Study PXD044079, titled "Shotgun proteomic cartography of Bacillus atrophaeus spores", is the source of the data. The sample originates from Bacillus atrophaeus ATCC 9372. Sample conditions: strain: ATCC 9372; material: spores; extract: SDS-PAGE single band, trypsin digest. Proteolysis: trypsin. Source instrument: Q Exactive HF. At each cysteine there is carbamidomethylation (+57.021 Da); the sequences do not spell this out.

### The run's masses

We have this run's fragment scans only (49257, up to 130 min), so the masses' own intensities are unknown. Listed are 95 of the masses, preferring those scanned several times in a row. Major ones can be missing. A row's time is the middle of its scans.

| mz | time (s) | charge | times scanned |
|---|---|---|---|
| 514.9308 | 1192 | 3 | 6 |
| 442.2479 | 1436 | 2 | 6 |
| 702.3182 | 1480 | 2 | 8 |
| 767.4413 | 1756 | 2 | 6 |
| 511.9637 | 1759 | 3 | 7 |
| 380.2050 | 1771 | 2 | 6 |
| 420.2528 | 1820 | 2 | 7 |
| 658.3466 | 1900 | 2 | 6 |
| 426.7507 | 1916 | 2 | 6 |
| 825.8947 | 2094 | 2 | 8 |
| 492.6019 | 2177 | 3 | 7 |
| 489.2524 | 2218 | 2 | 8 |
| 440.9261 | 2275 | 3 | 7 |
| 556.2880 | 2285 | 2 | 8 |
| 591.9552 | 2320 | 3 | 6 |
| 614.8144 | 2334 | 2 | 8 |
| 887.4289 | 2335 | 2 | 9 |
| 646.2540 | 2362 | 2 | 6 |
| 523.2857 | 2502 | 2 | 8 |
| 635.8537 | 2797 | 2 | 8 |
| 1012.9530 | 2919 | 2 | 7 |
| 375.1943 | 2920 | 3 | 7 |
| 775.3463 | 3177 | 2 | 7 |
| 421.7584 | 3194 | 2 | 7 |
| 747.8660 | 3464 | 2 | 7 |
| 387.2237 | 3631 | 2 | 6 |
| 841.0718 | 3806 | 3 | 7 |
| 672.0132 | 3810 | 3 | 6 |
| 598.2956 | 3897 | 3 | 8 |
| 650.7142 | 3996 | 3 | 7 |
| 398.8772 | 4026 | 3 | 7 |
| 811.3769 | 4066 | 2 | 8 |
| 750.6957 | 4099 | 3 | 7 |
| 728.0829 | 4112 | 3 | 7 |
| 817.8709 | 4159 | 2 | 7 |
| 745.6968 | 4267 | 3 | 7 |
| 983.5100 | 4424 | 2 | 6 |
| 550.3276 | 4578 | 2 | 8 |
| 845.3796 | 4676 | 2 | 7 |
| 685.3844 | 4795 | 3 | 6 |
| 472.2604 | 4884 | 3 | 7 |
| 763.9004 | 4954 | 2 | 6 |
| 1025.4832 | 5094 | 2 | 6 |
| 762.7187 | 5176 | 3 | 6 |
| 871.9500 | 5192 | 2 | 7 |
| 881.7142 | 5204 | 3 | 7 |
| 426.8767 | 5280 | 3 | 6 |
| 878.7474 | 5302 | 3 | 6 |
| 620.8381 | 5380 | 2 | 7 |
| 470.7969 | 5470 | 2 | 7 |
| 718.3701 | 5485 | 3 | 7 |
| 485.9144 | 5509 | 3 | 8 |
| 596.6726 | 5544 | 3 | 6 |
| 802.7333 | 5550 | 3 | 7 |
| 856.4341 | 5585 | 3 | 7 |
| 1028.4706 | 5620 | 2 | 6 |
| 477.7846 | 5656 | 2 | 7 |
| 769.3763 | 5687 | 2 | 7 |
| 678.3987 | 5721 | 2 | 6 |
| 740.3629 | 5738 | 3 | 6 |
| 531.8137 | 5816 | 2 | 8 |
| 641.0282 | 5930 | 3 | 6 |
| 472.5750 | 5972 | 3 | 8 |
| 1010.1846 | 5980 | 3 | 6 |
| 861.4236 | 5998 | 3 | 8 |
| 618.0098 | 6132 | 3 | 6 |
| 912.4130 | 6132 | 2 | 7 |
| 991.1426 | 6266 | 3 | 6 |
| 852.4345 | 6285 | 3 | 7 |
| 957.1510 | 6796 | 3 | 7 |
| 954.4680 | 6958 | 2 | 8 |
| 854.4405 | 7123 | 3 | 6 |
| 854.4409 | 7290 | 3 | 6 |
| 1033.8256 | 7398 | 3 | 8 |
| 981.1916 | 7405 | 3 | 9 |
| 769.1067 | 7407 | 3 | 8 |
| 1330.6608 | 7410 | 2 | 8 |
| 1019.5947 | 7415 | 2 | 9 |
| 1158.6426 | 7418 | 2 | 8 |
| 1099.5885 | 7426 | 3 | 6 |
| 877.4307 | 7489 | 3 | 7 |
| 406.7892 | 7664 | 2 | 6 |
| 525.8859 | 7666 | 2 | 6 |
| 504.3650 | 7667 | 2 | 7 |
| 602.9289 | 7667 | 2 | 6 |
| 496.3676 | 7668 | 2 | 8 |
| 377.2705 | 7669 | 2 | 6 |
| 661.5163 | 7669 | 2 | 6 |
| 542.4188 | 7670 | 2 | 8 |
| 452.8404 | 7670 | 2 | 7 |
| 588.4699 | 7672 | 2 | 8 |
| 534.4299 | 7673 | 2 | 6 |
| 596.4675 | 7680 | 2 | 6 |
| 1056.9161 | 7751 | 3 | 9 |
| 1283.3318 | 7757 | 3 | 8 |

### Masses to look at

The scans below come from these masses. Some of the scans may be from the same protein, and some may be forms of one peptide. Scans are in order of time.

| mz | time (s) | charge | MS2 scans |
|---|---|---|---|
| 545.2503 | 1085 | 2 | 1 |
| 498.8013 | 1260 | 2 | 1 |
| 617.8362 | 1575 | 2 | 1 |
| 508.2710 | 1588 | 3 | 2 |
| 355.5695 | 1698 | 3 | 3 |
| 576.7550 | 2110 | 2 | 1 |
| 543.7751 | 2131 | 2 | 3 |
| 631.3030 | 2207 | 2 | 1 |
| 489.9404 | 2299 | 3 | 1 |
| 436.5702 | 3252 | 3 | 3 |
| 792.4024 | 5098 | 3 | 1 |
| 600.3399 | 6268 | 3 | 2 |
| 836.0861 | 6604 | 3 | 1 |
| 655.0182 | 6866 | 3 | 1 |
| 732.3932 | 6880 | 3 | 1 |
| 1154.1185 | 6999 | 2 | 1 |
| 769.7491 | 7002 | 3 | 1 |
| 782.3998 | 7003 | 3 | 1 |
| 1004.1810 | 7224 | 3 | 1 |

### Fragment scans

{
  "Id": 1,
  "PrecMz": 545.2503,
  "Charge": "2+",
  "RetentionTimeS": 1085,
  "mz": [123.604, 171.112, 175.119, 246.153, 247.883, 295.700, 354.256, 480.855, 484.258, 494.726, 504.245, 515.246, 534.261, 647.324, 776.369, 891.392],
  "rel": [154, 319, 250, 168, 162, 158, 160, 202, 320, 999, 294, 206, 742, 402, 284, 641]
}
Leading candidate: TPDEYTHAR 0.99
From: Carbohydrate ABC transporter (ATP-binding protein) (BATR1942_13625, A0ABN3ZH58)
Annotated peaks: a2+ (171.112); y1+ (175.119); y2+ (246.153); y4+ (484.258); y8++ (494.726); y5+ (647.324); y6+ (776.369); y7+ (891.392)

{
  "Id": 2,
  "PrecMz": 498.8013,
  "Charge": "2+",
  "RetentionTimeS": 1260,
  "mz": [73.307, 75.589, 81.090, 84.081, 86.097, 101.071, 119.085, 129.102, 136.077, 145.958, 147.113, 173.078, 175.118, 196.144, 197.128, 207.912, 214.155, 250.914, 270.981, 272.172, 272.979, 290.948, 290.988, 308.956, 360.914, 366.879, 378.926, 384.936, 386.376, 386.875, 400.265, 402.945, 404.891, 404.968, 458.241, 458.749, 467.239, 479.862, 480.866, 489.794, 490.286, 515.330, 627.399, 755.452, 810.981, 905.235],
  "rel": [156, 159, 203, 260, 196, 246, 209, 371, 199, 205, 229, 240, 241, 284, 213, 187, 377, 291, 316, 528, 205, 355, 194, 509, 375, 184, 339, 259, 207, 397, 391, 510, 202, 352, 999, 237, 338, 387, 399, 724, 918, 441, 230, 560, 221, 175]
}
Leading candidate: QIQNLKPR 0.99
From: Carbohydrate ABC transporter (ATP-binding protein) (BATR1942_13625, A0ABN3ZH58)
Annotated peaks: imm K-NH3 (84.081); imm L/I (86.097); a1+ (101.071); y1+ (175.118); a2+ (214.155); y2+ (272.172); y3+ (400.265); p-H2O++ (489.794); p-NH3++ (490.286); y5+ (627.399); y6+ (755.452)

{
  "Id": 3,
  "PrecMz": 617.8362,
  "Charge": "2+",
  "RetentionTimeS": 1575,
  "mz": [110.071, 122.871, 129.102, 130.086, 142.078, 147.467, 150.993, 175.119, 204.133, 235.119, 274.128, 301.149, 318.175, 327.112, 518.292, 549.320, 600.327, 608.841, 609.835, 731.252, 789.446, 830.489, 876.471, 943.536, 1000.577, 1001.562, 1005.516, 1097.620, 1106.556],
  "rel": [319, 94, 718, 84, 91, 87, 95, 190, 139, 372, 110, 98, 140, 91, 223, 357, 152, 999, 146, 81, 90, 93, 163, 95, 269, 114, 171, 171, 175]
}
Leading candidate: KTESGTISLNGK 0.99
From: Carbohydrate ABC transporter (ATP-binding protein) (BATR1942_13625, A0ABN3ZH58)
Annotated peaks: y1-H2O+ (129.102); y1-NH3+ (130.086); y2+ (204.133); y3-NH3+ (301.149); y3+ (318.175); y5+ (518.292); y8+ (789.446); y9+ (876.471); y10+ (1005.516); y11+ (1106.556)

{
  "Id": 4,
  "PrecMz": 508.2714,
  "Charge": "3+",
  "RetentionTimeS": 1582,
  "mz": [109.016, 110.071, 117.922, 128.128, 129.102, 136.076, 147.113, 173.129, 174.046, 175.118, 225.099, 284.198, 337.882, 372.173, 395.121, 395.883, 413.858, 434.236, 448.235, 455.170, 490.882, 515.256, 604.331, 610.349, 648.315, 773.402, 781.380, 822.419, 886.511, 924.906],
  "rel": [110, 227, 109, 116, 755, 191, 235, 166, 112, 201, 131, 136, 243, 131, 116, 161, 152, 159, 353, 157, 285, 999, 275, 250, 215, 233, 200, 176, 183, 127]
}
Leading candidate: KVTESGVGHIPQDR 0.90
From: Carbohydrate ABC transporter (ATP-binding protein) (BATR1942_13625, A0ABN3ZH58)
Annotated peaks: imm H (110.071); y1+ (175.118); b9++ (448.235); y4+ (515.256); y12++ (648.315); y7+ (822.419)

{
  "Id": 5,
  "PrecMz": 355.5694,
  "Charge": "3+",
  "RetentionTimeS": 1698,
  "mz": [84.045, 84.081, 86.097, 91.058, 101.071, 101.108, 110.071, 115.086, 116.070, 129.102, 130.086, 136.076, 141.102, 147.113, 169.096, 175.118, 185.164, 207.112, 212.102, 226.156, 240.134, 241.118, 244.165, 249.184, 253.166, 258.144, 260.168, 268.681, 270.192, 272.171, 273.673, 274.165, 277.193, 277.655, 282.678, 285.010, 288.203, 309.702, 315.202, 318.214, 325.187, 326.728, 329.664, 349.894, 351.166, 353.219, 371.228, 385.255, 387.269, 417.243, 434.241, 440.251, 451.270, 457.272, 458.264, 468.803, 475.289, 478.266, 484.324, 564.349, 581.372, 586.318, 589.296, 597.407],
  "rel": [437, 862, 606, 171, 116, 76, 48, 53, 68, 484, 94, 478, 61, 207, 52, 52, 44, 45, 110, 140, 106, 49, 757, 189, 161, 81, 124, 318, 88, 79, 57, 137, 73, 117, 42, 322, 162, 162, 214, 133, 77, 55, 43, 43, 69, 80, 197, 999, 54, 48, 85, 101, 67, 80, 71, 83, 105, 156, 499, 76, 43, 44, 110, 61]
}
Leading candidate: KKPNLVIRP 0.99
From: Fructose-1,6-bisphosphatase (glpX, A0ABM5M2E3)
Annotated peaks: imm K-NH3 (84.081); imm L/I (86.097); a1+ (101.108); y1+ (116.070); b2++ (129.102); y2+ (272.171); b5-NH3++ (282.678); int(PNL) (325.187); p-NH3+++ (349.894); y3+ (385.255); b4-NH3+ (451.270); y8++ (468.803); y4+ (484.324); b5-NH3+ (564.349); b5+ (581.372); y5+ (597.407)
Apparently also in the isolation window: KELSQYAPK (3+, m/z 355.20): y1+ (147.113); y2+ (244.165); b2+ (258.144); y3+ (315.202); b3+ (371.228); b4+ (458.264); y4+ (478.266); b5+ (586.318)

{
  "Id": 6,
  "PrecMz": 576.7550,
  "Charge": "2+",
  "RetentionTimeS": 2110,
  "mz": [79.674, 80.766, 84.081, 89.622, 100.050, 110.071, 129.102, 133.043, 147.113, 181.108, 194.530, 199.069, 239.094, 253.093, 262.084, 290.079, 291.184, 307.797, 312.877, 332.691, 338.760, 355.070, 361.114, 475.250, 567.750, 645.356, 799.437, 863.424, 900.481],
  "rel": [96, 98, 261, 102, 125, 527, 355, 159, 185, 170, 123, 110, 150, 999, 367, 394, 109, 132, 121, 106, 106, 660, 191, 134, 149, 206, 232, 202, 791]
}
Leading candidate: CEAM[Oxidation]GLDVNK 0.99
From: Fructose-1,6-bisphosphatase (glpX, A0ABM5M2E3)
Annotated peaks: imm K-NH3 (84.081); y1-H2O+ (129.102); a1+ (133.043); y1+ (147.113); a2+ (262.084); b2+ (290.079); b3+ (361.114); y4+ (475.250); p-H2O++ (567.750); y6+ (645.356); y8+ (863.424)

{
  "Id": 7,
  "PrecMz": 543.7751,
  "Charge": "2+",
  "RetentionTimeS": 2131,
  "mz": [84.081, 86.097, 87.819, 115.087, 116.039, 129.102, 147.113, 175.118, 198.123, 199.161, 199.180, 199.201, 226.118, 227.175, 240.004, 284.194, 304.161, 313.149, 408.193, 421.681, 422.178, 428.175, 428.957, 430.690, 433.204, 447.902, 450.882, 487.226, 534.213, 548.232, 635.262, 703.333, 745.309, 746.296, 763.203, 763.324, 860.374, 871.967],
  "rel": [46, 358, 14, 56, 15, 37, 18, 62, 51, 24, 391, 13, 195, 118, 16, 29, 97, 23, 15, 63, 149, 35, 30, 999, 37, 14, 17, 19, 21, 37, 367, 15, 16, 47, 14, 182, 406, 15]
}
Leading candidate: LLPQSDEER 0.99
From: Fructose-1,6-bisphosphatase (glpX, A0ABM5M2E3)
Annotated peaks: imm L/I (86.097); y1+ (175.118); int(PQ-CO) (198.123); a2+ (199.180); int(PQ) (226.118); b2+ (227.175); y2+ (304.161); int(PQS) (313.149); y7-H2O++ (421.681); y7-NH3++ (422.178); int(PQSD) (428.175); y7++ (430.690); y3+ (433.204); y4+ (548.232); y5+ (635.262); y6-H2O+ (745.309); y6-NH3+ (746.296); y6+ (763.324); y7+ (860.374)

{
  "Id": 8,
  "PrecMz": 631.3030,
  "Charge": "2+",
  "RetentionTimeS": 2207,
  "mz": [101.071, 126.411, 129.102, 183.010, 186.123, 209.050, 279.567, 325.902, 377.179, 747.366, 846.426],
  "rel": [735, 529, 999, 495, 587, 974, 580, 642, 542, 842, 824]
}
Leading candidate: ASQEVQEISDR 0.90
From: Carbohydrate ABC transporter (ATP-binding protein) (BATR1942_13625, A0ABN3ZH58)
Annotated peaks: imm Q (101.071); y3+ (377.179); y6+ (747.366); y7+ (846.426)

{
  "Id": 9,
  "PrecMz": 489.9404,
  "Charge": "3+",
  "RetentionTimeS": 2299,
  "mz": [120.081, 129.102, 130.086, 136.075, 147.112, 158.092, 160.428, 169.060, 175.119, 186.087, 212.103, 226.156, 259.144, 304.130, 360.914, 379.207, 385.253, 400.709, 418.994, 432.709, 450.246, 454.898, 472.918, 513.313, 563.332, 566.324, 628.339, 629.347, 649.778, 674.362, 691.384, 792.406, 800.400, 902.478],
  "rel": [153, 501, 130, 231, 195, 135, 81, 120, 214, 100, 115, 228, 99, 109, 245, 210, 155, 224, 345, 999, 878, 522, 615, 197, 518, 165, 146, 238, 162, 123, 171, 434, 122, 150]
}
Leading candidate: KPKPDPNQLAFGR 0.99
From: Branched-chain-amino-acid aminotransferase (BATR1942_17230, A0ABM5M2D0)
Annotated peaks: imm F (120.081); y1-NH3+ (158.092); y1+ (175.119); b2+ (226.156); y3+ (379.207); y4+ (450.246); y5+ (563.332); b5+ (566.324); y6-NH3+ (674.362); y6+ (691.384); y8+ (902.478)

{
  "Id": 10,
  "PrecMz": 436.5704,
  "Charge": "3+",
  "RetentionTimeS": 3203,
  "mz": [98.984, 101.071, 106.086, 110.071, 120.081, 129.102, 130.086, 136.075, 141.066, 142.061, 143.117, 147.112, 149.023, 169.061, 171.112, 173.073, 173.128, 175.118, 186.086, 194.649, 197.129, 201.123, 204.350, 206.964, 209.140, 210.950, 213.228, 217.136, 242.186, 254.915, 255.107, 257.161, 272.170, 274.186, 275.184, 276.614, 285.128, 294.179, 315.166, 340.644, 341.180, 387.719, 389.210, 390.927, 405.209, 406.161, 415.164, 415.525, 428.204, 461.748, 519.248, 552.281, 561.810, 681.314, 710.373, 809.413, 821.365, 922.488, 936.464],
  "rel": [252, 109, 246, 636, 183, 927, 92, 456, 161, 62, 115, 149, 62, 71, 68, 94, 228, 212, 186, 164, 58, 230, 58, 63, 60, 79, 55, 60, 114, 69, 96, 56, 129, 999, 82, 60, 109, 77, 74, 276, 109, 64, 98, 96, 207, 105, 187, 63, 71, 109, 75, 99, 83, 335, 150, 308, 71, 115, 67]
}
Leading candidate: ANSLIKEYDVR 0.99
From: Carbohydrate ABC transporter (ATP-binding protein) (BATR1942_13625, A0ABN3ZH58)
Annotated peaks: imm Y (136.075); b2-NH3+ (169.061); y1+ (175.118); b2+ (186.086); b3-H2O+ (255.107); y2-NH3+ (257.161); y2+ (274.186); int(NSL) (315.166); y3+ (389.210); y6++ (405.209); y7++ (461.748); y4+ (552.281); y9++ (561.810); y5+ (681.314); y6+ (809.413); y7+ (922.488)

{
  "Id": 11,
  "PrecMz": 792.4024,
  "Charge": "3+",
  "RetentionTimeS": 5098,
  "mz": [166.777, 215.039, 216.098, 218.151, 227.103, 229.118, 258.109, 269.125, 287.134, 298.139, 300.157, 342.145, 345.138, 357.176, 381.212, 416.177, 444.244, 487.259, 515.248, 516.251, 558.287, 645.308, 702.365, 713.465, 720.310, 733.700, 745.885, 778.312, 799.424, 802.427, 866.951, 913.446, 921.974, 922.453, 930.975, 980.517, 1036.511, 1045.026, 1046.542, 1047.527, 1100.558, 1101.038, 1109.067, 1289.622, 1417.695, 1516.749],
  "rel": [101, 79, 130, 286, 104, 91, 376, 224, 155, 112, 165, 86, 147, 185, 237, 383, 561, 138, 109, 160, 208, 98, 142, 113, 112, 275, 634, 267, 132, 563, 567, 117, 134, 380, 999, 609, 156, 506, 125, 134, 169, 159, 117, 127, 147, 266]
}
Leading candidate: ASQEVQEISDRYGLQINPEAK 0.99
From: Carbohydrate ABC transporter (ATP-binding protein) (BATR1942_13625, A0ABN3ZH58)
Annotated peaks: int(SQ) (216.098); y2+ (218.151); int(PE) (227.103); int(EV) (229.118); int(QE) (258.109); b3-H2O+ (269.125); b3+ (287.134); int(PEA) (298.139); int(SQE) (345.138); int(QEV) (357.176); b4+ (416.177); y4+ (444.244); b5+ (515.248); y5+ (558.287); y12++ (702.365); y13++ (745.885); y7+ (799.424); y14++ (802.427); y15++ (866.951); y16-H2O++ (921.974); y16-NH3++ (922.453); y16++ (930.975); y17++ (980.517); y18-NH3++ (1036.511); y18++ (1045.026); y19-NH3++ (1100.558); y19++ (1109.067)

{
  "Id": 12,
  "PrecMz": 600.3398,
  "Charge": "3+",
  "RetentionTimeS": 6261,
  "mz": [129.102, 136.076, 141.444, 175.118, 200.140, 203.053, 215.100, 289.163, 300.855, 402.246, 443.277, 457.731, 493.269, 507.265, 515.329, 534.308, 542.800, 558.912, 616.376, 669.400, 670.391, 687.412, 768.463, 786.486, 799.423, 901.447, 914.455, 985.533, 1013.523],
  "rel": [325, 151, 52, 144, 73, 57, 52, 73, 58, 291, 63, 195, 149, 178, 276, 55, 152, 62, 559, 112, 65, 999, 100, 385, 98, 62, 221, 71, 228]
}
Leading candidate: AKNKDIEDVVATILNR 0.99
From: Fructose-1,6-bisphosphatase (glpX, A0ABM5M2E3)
Annotated peaks: y1+ (175.118); b2+ (200.140); int(DV) (215.100); y2+ (289.163); y3+ (402.246); y8++ (443.277); b8++ (457.731); b9++ (507.265); y4+ (515.329); y5+ (616.376); y6-H2O+ (669.400); b6+ (670.391); y6+ (687.412); y7-H2O+ (768.463); y7+ (786.486); b7+ (799.423); b8+ (914.455); a9+ (985.533); b9+ (1013.523)

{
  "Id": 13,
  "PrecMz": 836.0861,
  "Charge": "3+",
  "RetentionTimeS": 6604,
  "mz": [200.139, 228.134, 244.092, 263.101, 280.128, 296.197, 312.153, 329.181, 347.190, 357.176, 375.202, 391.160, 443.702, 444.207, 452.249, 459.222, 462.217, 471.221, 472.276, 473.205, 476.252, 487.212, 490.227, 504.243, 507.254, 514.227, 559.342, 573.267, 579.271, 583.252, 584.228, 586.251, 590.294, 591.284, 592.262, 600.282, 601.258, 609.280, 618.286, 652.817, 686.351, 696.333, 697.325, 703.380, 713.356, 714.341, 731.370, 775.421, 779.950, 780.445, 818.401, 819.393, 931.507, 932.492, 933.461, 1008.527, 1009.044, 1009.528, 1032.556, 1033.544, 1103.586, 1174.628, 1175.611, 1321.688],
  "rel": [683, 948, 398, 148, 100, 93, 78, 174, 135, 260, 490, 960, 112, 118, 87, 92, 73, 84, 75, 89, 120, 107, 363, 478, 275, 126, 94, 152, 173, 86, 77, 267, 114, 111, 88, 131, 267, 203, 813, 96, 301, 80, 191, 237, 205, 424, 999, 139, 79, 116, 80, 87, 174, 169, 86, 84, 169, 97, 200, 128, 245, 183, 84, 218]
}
Leading candidate: M[Oxidation]ED[Dehydrated]LVKGDDAIFAATGVTDGELLK 0.20 / M[Oxidation]E[Dehydrated]DLVKGDDAIFAATGVTDGELLK 0.15
Positional isomers that this scan does not fully resolve.
From: Fructose-1,6-bisphosphatase (glpX, A0ABM5M2E3), if the peptide is right
Annotated peaks for the first candidate: y6-NH3++ (329.181); b8++ (443.702); b8++ isotope (444.207); y5+ (559.342); b5+ (586.251); a6+ (686.351); b6-H2O+ (696.333); b6-NH3+ (697.325); b6+ (714.341); y7+ (775.421); y9+ (931.507); y10+ (1032.556); y11+ (1103.586); y12+ (1174.628); y13+ (1321.688)

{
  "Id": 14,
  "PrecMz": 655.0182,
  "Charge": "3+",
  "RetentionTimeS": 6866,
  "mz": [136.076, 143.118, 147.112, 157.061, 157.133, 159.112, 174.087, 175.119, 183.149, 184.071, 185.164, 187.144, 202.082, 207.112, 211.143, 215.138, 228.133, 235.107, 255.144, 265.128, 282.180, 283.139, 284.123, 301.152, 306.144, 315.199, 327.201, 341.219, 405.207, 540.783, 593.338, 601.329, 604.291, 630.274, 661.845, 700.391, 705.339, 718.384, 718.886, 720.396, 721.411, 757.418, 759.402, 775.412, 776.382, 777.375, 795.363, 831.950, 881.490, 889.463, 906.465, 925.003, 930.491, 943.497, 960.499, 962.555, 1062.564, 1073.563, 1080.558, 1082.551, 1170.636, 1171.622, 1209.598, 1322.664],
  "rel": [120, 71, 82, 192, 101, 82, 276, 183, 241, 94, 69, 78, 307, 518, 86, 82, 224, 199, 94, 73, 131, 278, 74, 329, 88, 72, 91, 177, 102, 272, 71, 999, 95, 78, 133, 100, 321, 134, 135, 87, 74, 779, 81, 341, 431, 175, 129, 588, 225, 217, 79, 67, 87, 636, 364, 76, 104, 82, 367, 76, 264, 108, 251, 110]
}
Leading candidate: NSVLNLLEHWGVPVTER 0.99
From: Branched-chain-amino-acid aminotransferase (BATR1942_17230, A0ABM5M2D0)
Annotated peaks: a2+ (174.087); y1+ (175.119); b2-H2O+ (184.071); b2+ (202.082); int(LN) (228.133); b3-H2O+ (283.139); b3-NH3+ (284.123); b3+ (301.152); int(VLN) (327.201); int(LNL) (341.219); y3+ (405.207); y9++ (540.783); y5+ (601.329); y11++ (661.845); y6+ (700.391); y12++ (718.384); y12++ isotope (718.886); y7+ (757.418); y13++ (775.412); y14++ (831.950); y15++ (881.490); y16++ (925.003); y8+ (943.497); y9+ (1080.558); y10+ (1209.598); y11+ (1322.664)
Apparently also in the isolation window: SFAGVDAFPIALATNDVEK (3+, m/z 655.67): y1+ (147.112); b2+ (235.107); b3+ (306.144); y5+ (604.291); y6+ (705.339); y7+ (776.382); b8+ (795.363); y8+ (889.463); y9+ (960.499); y11+ (1170.636)

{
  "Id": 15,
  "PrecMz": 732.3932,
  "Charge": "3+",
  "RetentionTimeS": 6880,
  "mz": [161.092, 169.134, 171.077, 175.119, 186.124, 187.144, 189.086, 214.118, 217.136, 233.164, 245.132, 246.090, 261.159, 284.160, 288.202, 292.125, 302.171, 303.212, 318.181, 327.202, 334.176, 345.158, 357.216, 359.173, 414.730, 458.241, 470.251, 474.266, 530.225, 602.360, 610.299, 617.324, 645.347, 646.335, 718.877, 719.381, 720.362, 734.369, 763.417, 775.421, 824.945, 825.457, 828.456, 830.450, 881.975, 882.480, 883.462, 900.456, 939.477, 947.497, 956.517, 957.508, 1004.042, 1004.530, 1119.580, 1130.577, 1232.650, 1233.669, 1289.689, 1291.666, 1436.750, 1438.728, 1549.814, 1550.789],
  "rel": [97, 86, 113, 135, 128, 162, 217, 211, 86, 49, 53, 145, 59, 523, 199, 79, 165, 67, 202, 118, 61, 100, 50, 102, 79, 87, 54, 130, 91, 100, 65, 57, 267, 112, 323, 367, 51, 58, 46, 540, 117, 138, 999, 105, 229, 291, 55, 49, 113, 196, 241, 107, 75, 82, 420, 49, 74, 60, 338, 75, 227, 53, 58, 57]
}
Leading candidate: STLMNVLFGLYQPEKGEIR 0.90
From: Carbohydrate ABC transporter (ATP-binding protein) (BATR1942_13625, A0ABN3ZH58)
Annotated peaks: a2+ (161.092); b2-H2O+ (171.077); y1+ (175.119); int(KG) (186.124); b2+ (189.086); int(NV) (214.118); int(LM-CO) (217.136); int(LF-CO) (233.164); int(LM) (245.132); int(MN) (246.090); int(LF) (261.159); b3-H2O+ (284.160); y2+ (288.202); b3+ (302.171); int(LFG) (318.181); int(NVL) (327.202); int(GLY) (334.176); int(MNV) (345.158); int(LMN) (359.173); y7++ (414.730); int(LMNV) (458.241); y8-NH3++ (470.251); y4+ (474.266); b5-NH3+ (530.225); y5+ (602.360); y11++ (645.347); y12++ (718.877); y12++ isotope (719.381); y13++ (775.421); y14++ (824.945); y7+ (828.456); y15++ (881.975); y15++ isotope (882.480); y8-NH3+ (939.477); y16++ (947.497); y8+ (956.517); y17++ (1004.042); y9+ (1119.580); y10+ (1232.650); y11+ (1289.689); y12+ (1436.750); y13+ (1549.814)

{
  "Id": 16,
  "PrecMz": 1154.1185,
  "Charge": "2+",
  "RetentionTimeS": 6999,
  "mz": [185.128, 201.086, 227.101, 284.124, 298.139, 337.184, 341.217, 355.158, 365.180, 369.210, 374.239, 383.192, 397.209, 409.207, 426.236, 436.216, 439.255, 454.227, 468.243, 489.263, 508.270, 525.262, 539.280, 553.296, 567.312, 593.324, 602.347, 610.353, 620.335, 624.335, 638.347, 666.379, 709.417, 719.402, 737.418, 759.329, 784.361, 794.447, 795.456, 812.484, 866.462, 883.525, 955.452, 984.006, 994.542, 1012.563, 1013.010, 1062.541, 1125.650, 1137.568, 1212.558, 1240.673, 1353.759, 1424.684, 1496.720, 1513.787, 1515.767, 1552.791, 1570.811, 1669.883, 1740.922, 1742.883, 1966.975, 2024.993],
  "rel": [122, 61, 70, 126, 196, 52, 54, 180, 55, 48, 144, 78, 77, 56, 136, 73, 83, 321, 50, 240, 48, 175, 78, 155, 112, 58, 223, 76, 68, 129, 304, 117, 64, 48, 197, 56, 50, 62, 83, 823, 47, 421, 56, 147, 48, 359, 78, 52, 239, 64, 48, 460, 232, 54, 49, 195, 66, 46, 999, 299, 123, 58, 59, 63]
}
Leading candidate: IAVGPEAVGCIDIEAPIIDNLK 0.99
From: Fructose-1,6-bisphosphatase (glpX, A0ABM5M2E3)
Annotated peaks: b2+ (185.128); int(EA) (201.086); int(PE) (227.101); int(GPE) (284.124); int(PEA) (298.139); b4+ (341.217); int(GPEA) (355.158); y3+ (374.239); int(VGPE) (383.192); int(PEAV) (397.209); int(PIID) (439.255); int(PEAVG) (454.227); y4+ (489.263); int(PIIDN) (553.296); b6+ (567.312); y5+ (602.347); a7+ (610.353); b7-H2O+ (620.335); b7+ (638.347); int(PIIDNL) (666.379); b8-H2O+ (719.402); b8+ (737.418); b9+ (794.447); y7-NH3+ (795.456); y7+ (812.484); y8+ (883.525); y18++ (984.006); y9-H2O+ (994.542); y9+ (1012.563); y10+ (1125.650); y11+ (1240.673); y12+ (1353.759); y13+ (1513.787); y14-H2O+ (1552.791); y14+ (1570.811); y15+ (1669.883); y16+ (1740.922)

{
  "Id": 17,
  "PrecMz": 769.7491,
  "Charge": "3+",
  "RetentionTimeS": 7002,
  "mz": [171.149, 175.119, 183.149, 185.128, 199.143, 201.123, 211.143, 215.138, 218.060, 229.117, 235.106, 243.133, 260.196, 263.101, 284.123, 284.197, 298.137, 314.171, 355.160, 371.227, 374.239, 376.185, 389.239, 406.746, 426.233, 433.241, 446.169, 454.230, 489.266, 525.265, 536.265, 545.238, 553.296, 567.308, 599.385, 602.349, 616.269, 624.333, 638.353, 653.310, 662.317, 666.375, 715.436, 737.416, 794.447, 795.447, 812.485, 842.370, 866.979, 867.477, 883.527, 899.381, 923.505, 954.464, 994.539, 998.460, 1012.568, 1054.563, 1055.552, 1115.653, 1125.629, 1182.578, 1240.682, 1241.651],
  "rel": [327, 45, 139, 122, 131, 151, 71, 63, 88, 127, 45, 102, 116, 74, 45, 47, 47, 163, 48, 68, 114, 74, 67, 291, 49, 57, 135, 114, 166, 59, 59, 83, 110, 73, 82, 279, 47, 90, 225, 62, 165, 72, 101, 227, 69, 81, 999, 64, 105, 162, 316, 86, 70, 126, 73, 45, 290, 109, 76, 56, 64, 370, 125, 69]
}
Same neutral mass as scan 16, in a different charge state and at about the same time. Recurring here: scan 16's b9+, y3+, y4+, y5+, y7+, y8+, y9+ and y11+.
Leading candidate: IAVGPEAVGCIDIEAPIIDNLK 0.99
From: Fructose-1,6-bisphosphatase (glpX, A0ABM5M2E3)
Annotated peaks: int(PI-CO) (183.149); b2+ (185.128); int(ID-CO) (201.123); int(PI) (211.143); int(IE-CO) (215.138); int(GC) (218.060); int(ID) (229.117); int(IE) (243.133); y2+ (260.196); int(GPE) (284.123); b3+ (284.197); int(PEA) (298.137); int(IEA) (314.171); int(GPEA) (355.160); y3+ (374.239); y7++ (406.746); int(GCID) (446.169); int(PEAVG) (454.230); y4+ (489.266); int(PIIDN) (553.296); b6+ (567.308); y5+ (602.349); b7+ (638.353); y6+ (715.436); b8+ (737.416); b9+ (794.447); y7+ (812.485); y8+ (883.527); b10+ (954.464); y9+ (1012.568); b12+ (1182.578); y11+ (1240.682)

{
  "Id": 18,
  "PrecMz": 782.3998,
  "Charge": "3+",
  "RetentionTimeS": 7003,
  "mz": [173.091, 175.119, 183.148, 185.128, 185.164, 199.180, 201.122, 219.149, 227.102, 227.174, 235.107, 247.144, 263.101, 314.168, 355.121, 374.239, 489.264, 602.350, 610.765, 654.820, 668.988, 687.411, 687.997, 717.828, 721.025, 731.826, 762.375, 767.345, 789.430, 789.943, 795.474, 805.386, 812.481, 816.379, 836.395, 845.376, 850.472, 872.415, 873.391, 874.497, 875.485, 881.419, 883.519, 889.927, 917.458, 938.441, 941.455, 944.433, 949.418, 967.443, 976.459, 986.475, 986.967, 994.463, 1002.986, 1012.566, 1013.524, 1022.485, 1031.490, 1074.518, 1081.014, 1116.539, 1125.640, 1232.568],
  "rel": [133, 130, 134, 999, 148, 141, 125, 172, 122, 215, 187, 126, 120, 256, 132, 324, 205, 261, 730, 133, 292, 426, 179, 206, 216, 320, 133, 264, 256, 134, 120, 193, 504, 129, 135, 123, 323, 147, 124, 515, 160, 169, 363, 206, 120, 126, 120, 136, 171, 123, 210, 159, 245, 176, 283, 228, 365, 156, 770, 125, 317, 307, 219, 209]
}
Against scan 17, this peptide measures about 37.95 Da heavier. The peaks in common include that scan's b2+, y3+, y4+, y5+, y7+, y8+ and y9+.
Leading candidate: IAVGPEAVGCIDIEAPIIDNLK + a potassium ion in place of a proton (+37.956 Da) (site open) 0.90
From: Fructose-1,6-bisphosphatase (glpX, A0ABM5M2E3)
Annotated peaks: b2+ (185.128); int(IEA) (314.168); y3+ (374.239); y4+ (489.264); y5+ (602.350); y19+++ (687.997); y20+++ (721.025); y7-NH3+ (795.474); y7+ (812.481); y16-NH3++ (881.419); y8+ (883.519); y16++ (889.927); y18-NH3++ (994.463); y18++ (1002.986); y9+ (1012.566); y19-H2O++ (1022.485); y19++ (1031.490); y20++ (1081.014); y21++ (1116.539); y10+ (1125.640)

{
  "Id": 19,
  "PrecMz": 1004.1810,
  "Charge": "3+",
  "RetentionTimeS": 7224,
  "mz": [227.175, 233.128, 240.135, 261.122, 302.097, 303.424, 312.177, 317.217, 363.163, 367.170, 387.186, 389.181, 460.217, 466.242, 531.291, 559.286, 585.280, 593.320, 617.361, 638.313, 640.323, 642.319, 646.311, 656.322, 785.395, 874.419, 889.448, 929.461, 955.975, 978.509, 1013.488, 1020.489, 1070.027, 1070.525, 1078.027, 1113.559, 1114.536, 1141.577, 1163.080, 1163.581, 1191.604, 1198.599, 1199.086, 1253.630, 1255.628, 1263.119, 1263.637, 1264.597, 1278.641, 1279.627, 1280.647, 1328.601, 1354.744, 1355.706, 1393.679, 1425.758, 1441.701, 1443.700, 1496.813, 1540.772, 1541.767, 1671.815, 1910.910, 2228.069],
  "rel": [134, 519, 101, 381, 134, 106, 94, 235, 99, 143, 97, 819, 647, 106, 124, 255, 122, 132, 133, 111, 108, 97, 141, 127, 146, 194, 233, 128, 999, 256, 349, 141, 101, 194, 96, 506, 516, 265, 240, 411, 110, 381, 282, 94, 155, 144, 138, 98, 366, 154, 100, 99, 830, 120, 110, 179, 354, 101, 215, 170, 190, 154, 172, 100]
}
Leading candidate: IIPYQAVSLDPAAMVYHYGQTVFEGLK 0.99
From: Branched-chain-amino-acid aminotransferase (BATR1942_17230, A0ABM5M2D0)
Annotated peaks: b2+ (227.175); int(PAA) (240.135); y3+ (317.217); int(YQA) (363.163); int(PYQ) (389.181); int(PYQA) (460.217); int(PYQAV) (559.286); y5+ (593.320); y17++ (955.975); y9+ (978.509); y18++ (1013.488); y19++ (1070.027); y19++ isotope (1070.525); y20++ (1113.559); y10+ (1141.577); y21++ (1163.080); y21++ isotope (1163.581); y22++ (1198.599); y23-H2O++ (1253.630); y11+ (1278.641); y12+ (1441.701); y13+ (1540.772); y13+ isotope (1541.767); y14+ (1671.815)

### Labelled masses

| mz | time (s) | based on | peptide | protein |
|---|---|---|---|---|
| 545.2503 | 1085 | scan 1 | TPDEYTHAR | Carbohydrate ABC transporter (ATP-binding protein) (A0ABN3ZH58) |
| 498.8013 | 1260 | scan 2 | QIQNLKPR | Carbohydrate ABC transporter (ATP-binding protein) (A0ABN3ZH58) |
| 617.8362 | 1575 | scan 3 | KTESGTISLNGK | Carbohydrate ABC transporter (ATP-binding protein) (A0ABN3ZH58) |
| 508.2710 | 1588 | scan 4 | KVTESGVGHIPQDR | Carbohydrate ABC transporter (ATP-binding protein) (A0ABN3ZH58) |
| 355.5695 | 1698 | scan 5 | KKPNLVIRP | glpX |
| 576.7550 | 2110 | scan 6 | CEAM[Oxidation]GLDVNK | glpX |
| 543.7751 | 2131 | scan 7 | LLPQSDEER | glpX |
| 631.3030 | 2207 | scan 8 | ASQEVQEISDR | Carbohydrate ABC transporter (ATP-binding protein) (A0ABN3ZH58) |
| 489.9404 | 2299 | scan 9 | KPKPDPNQLAFGR | Branched-chain-amino-acid aminotransferase (A0ABM5M2D0) |
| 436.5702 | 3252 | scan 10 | ANSLIKEYDVR | Carbohydrate ABC transporter (ATP-binding protein) (A0ABN3ZH58) |
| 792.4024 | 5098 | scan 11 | ASQEVQEISDRYGLQINPEAK | Carbohydrate ABC transporter (ATP-binding protein) (A0ABN3ZH58) |
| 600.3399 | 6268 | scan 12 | AKNKDIEDVVATILNR | glpX |
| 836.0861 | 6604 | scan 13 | M[Oxidation]ED[Dehydrated]LVKGDDAIFAATGVTDGELLK (only a guess) | glpX, if the peptide is right |
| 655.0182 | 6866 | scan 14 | NSVLNLLEHWGVPVTER | Branched-chain-amino-acid aminotransferase (A0ABM5M2D0) |
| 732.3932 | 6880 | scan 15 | STLMNVLFGLYQPEKGEIR | Carbohydrate ABC transporter (ATP-binding protein) (A0ABN3ZH58) |
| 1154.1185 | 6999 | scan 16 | IAVGPEAVGCIDIEAPIIDNLK | glpX |
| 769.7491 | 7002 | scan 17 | IAVGPEAVGCIDIEAPIIDNLK | glpX |
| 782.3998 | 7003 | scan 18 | IAVGPEAVGCIDIEAPIIDNLK, carrying a potassium ion in place of a proton (+37.956 Da) at an undetermined site | glpX |
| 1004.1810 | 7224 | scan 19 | IIPYQAVSLDPAAMVYHYGQTVFEGLK | Branched-chain-amino-acid aminotransferase (A0ABM5M2D0) |

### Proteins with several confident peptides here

- Scans 1, 2, 3, 4, 8, 10, 11 and 15: 8 peptides of Carbohydrate ABC transporter (ATP-binding protein) (BATR1942_13625, A0ABN3ZH58). These scans cover residues 44-62, 117-137, 308-341 and 381-400 of its 510 residues.
- Scans 5, 6, 7, 12, 16, 17 and 18: 5 peptides of Fructose-1,6-bisphosphatase (glpX, A0ABM5M2E3). These scans cover residues 123-144, 149-164, 232-240, 243-252 and 313-321 of its 321 residues. Scan 13 may belong here too.
- Scans 9, 14 and 19: 3 peptides of Branched-chain-amino-acid aminotransferase (BATR1942_17230, A0ABM5M2D0). These scans cover residues 15-27, 49-75 and 263-279 of its 363 residues.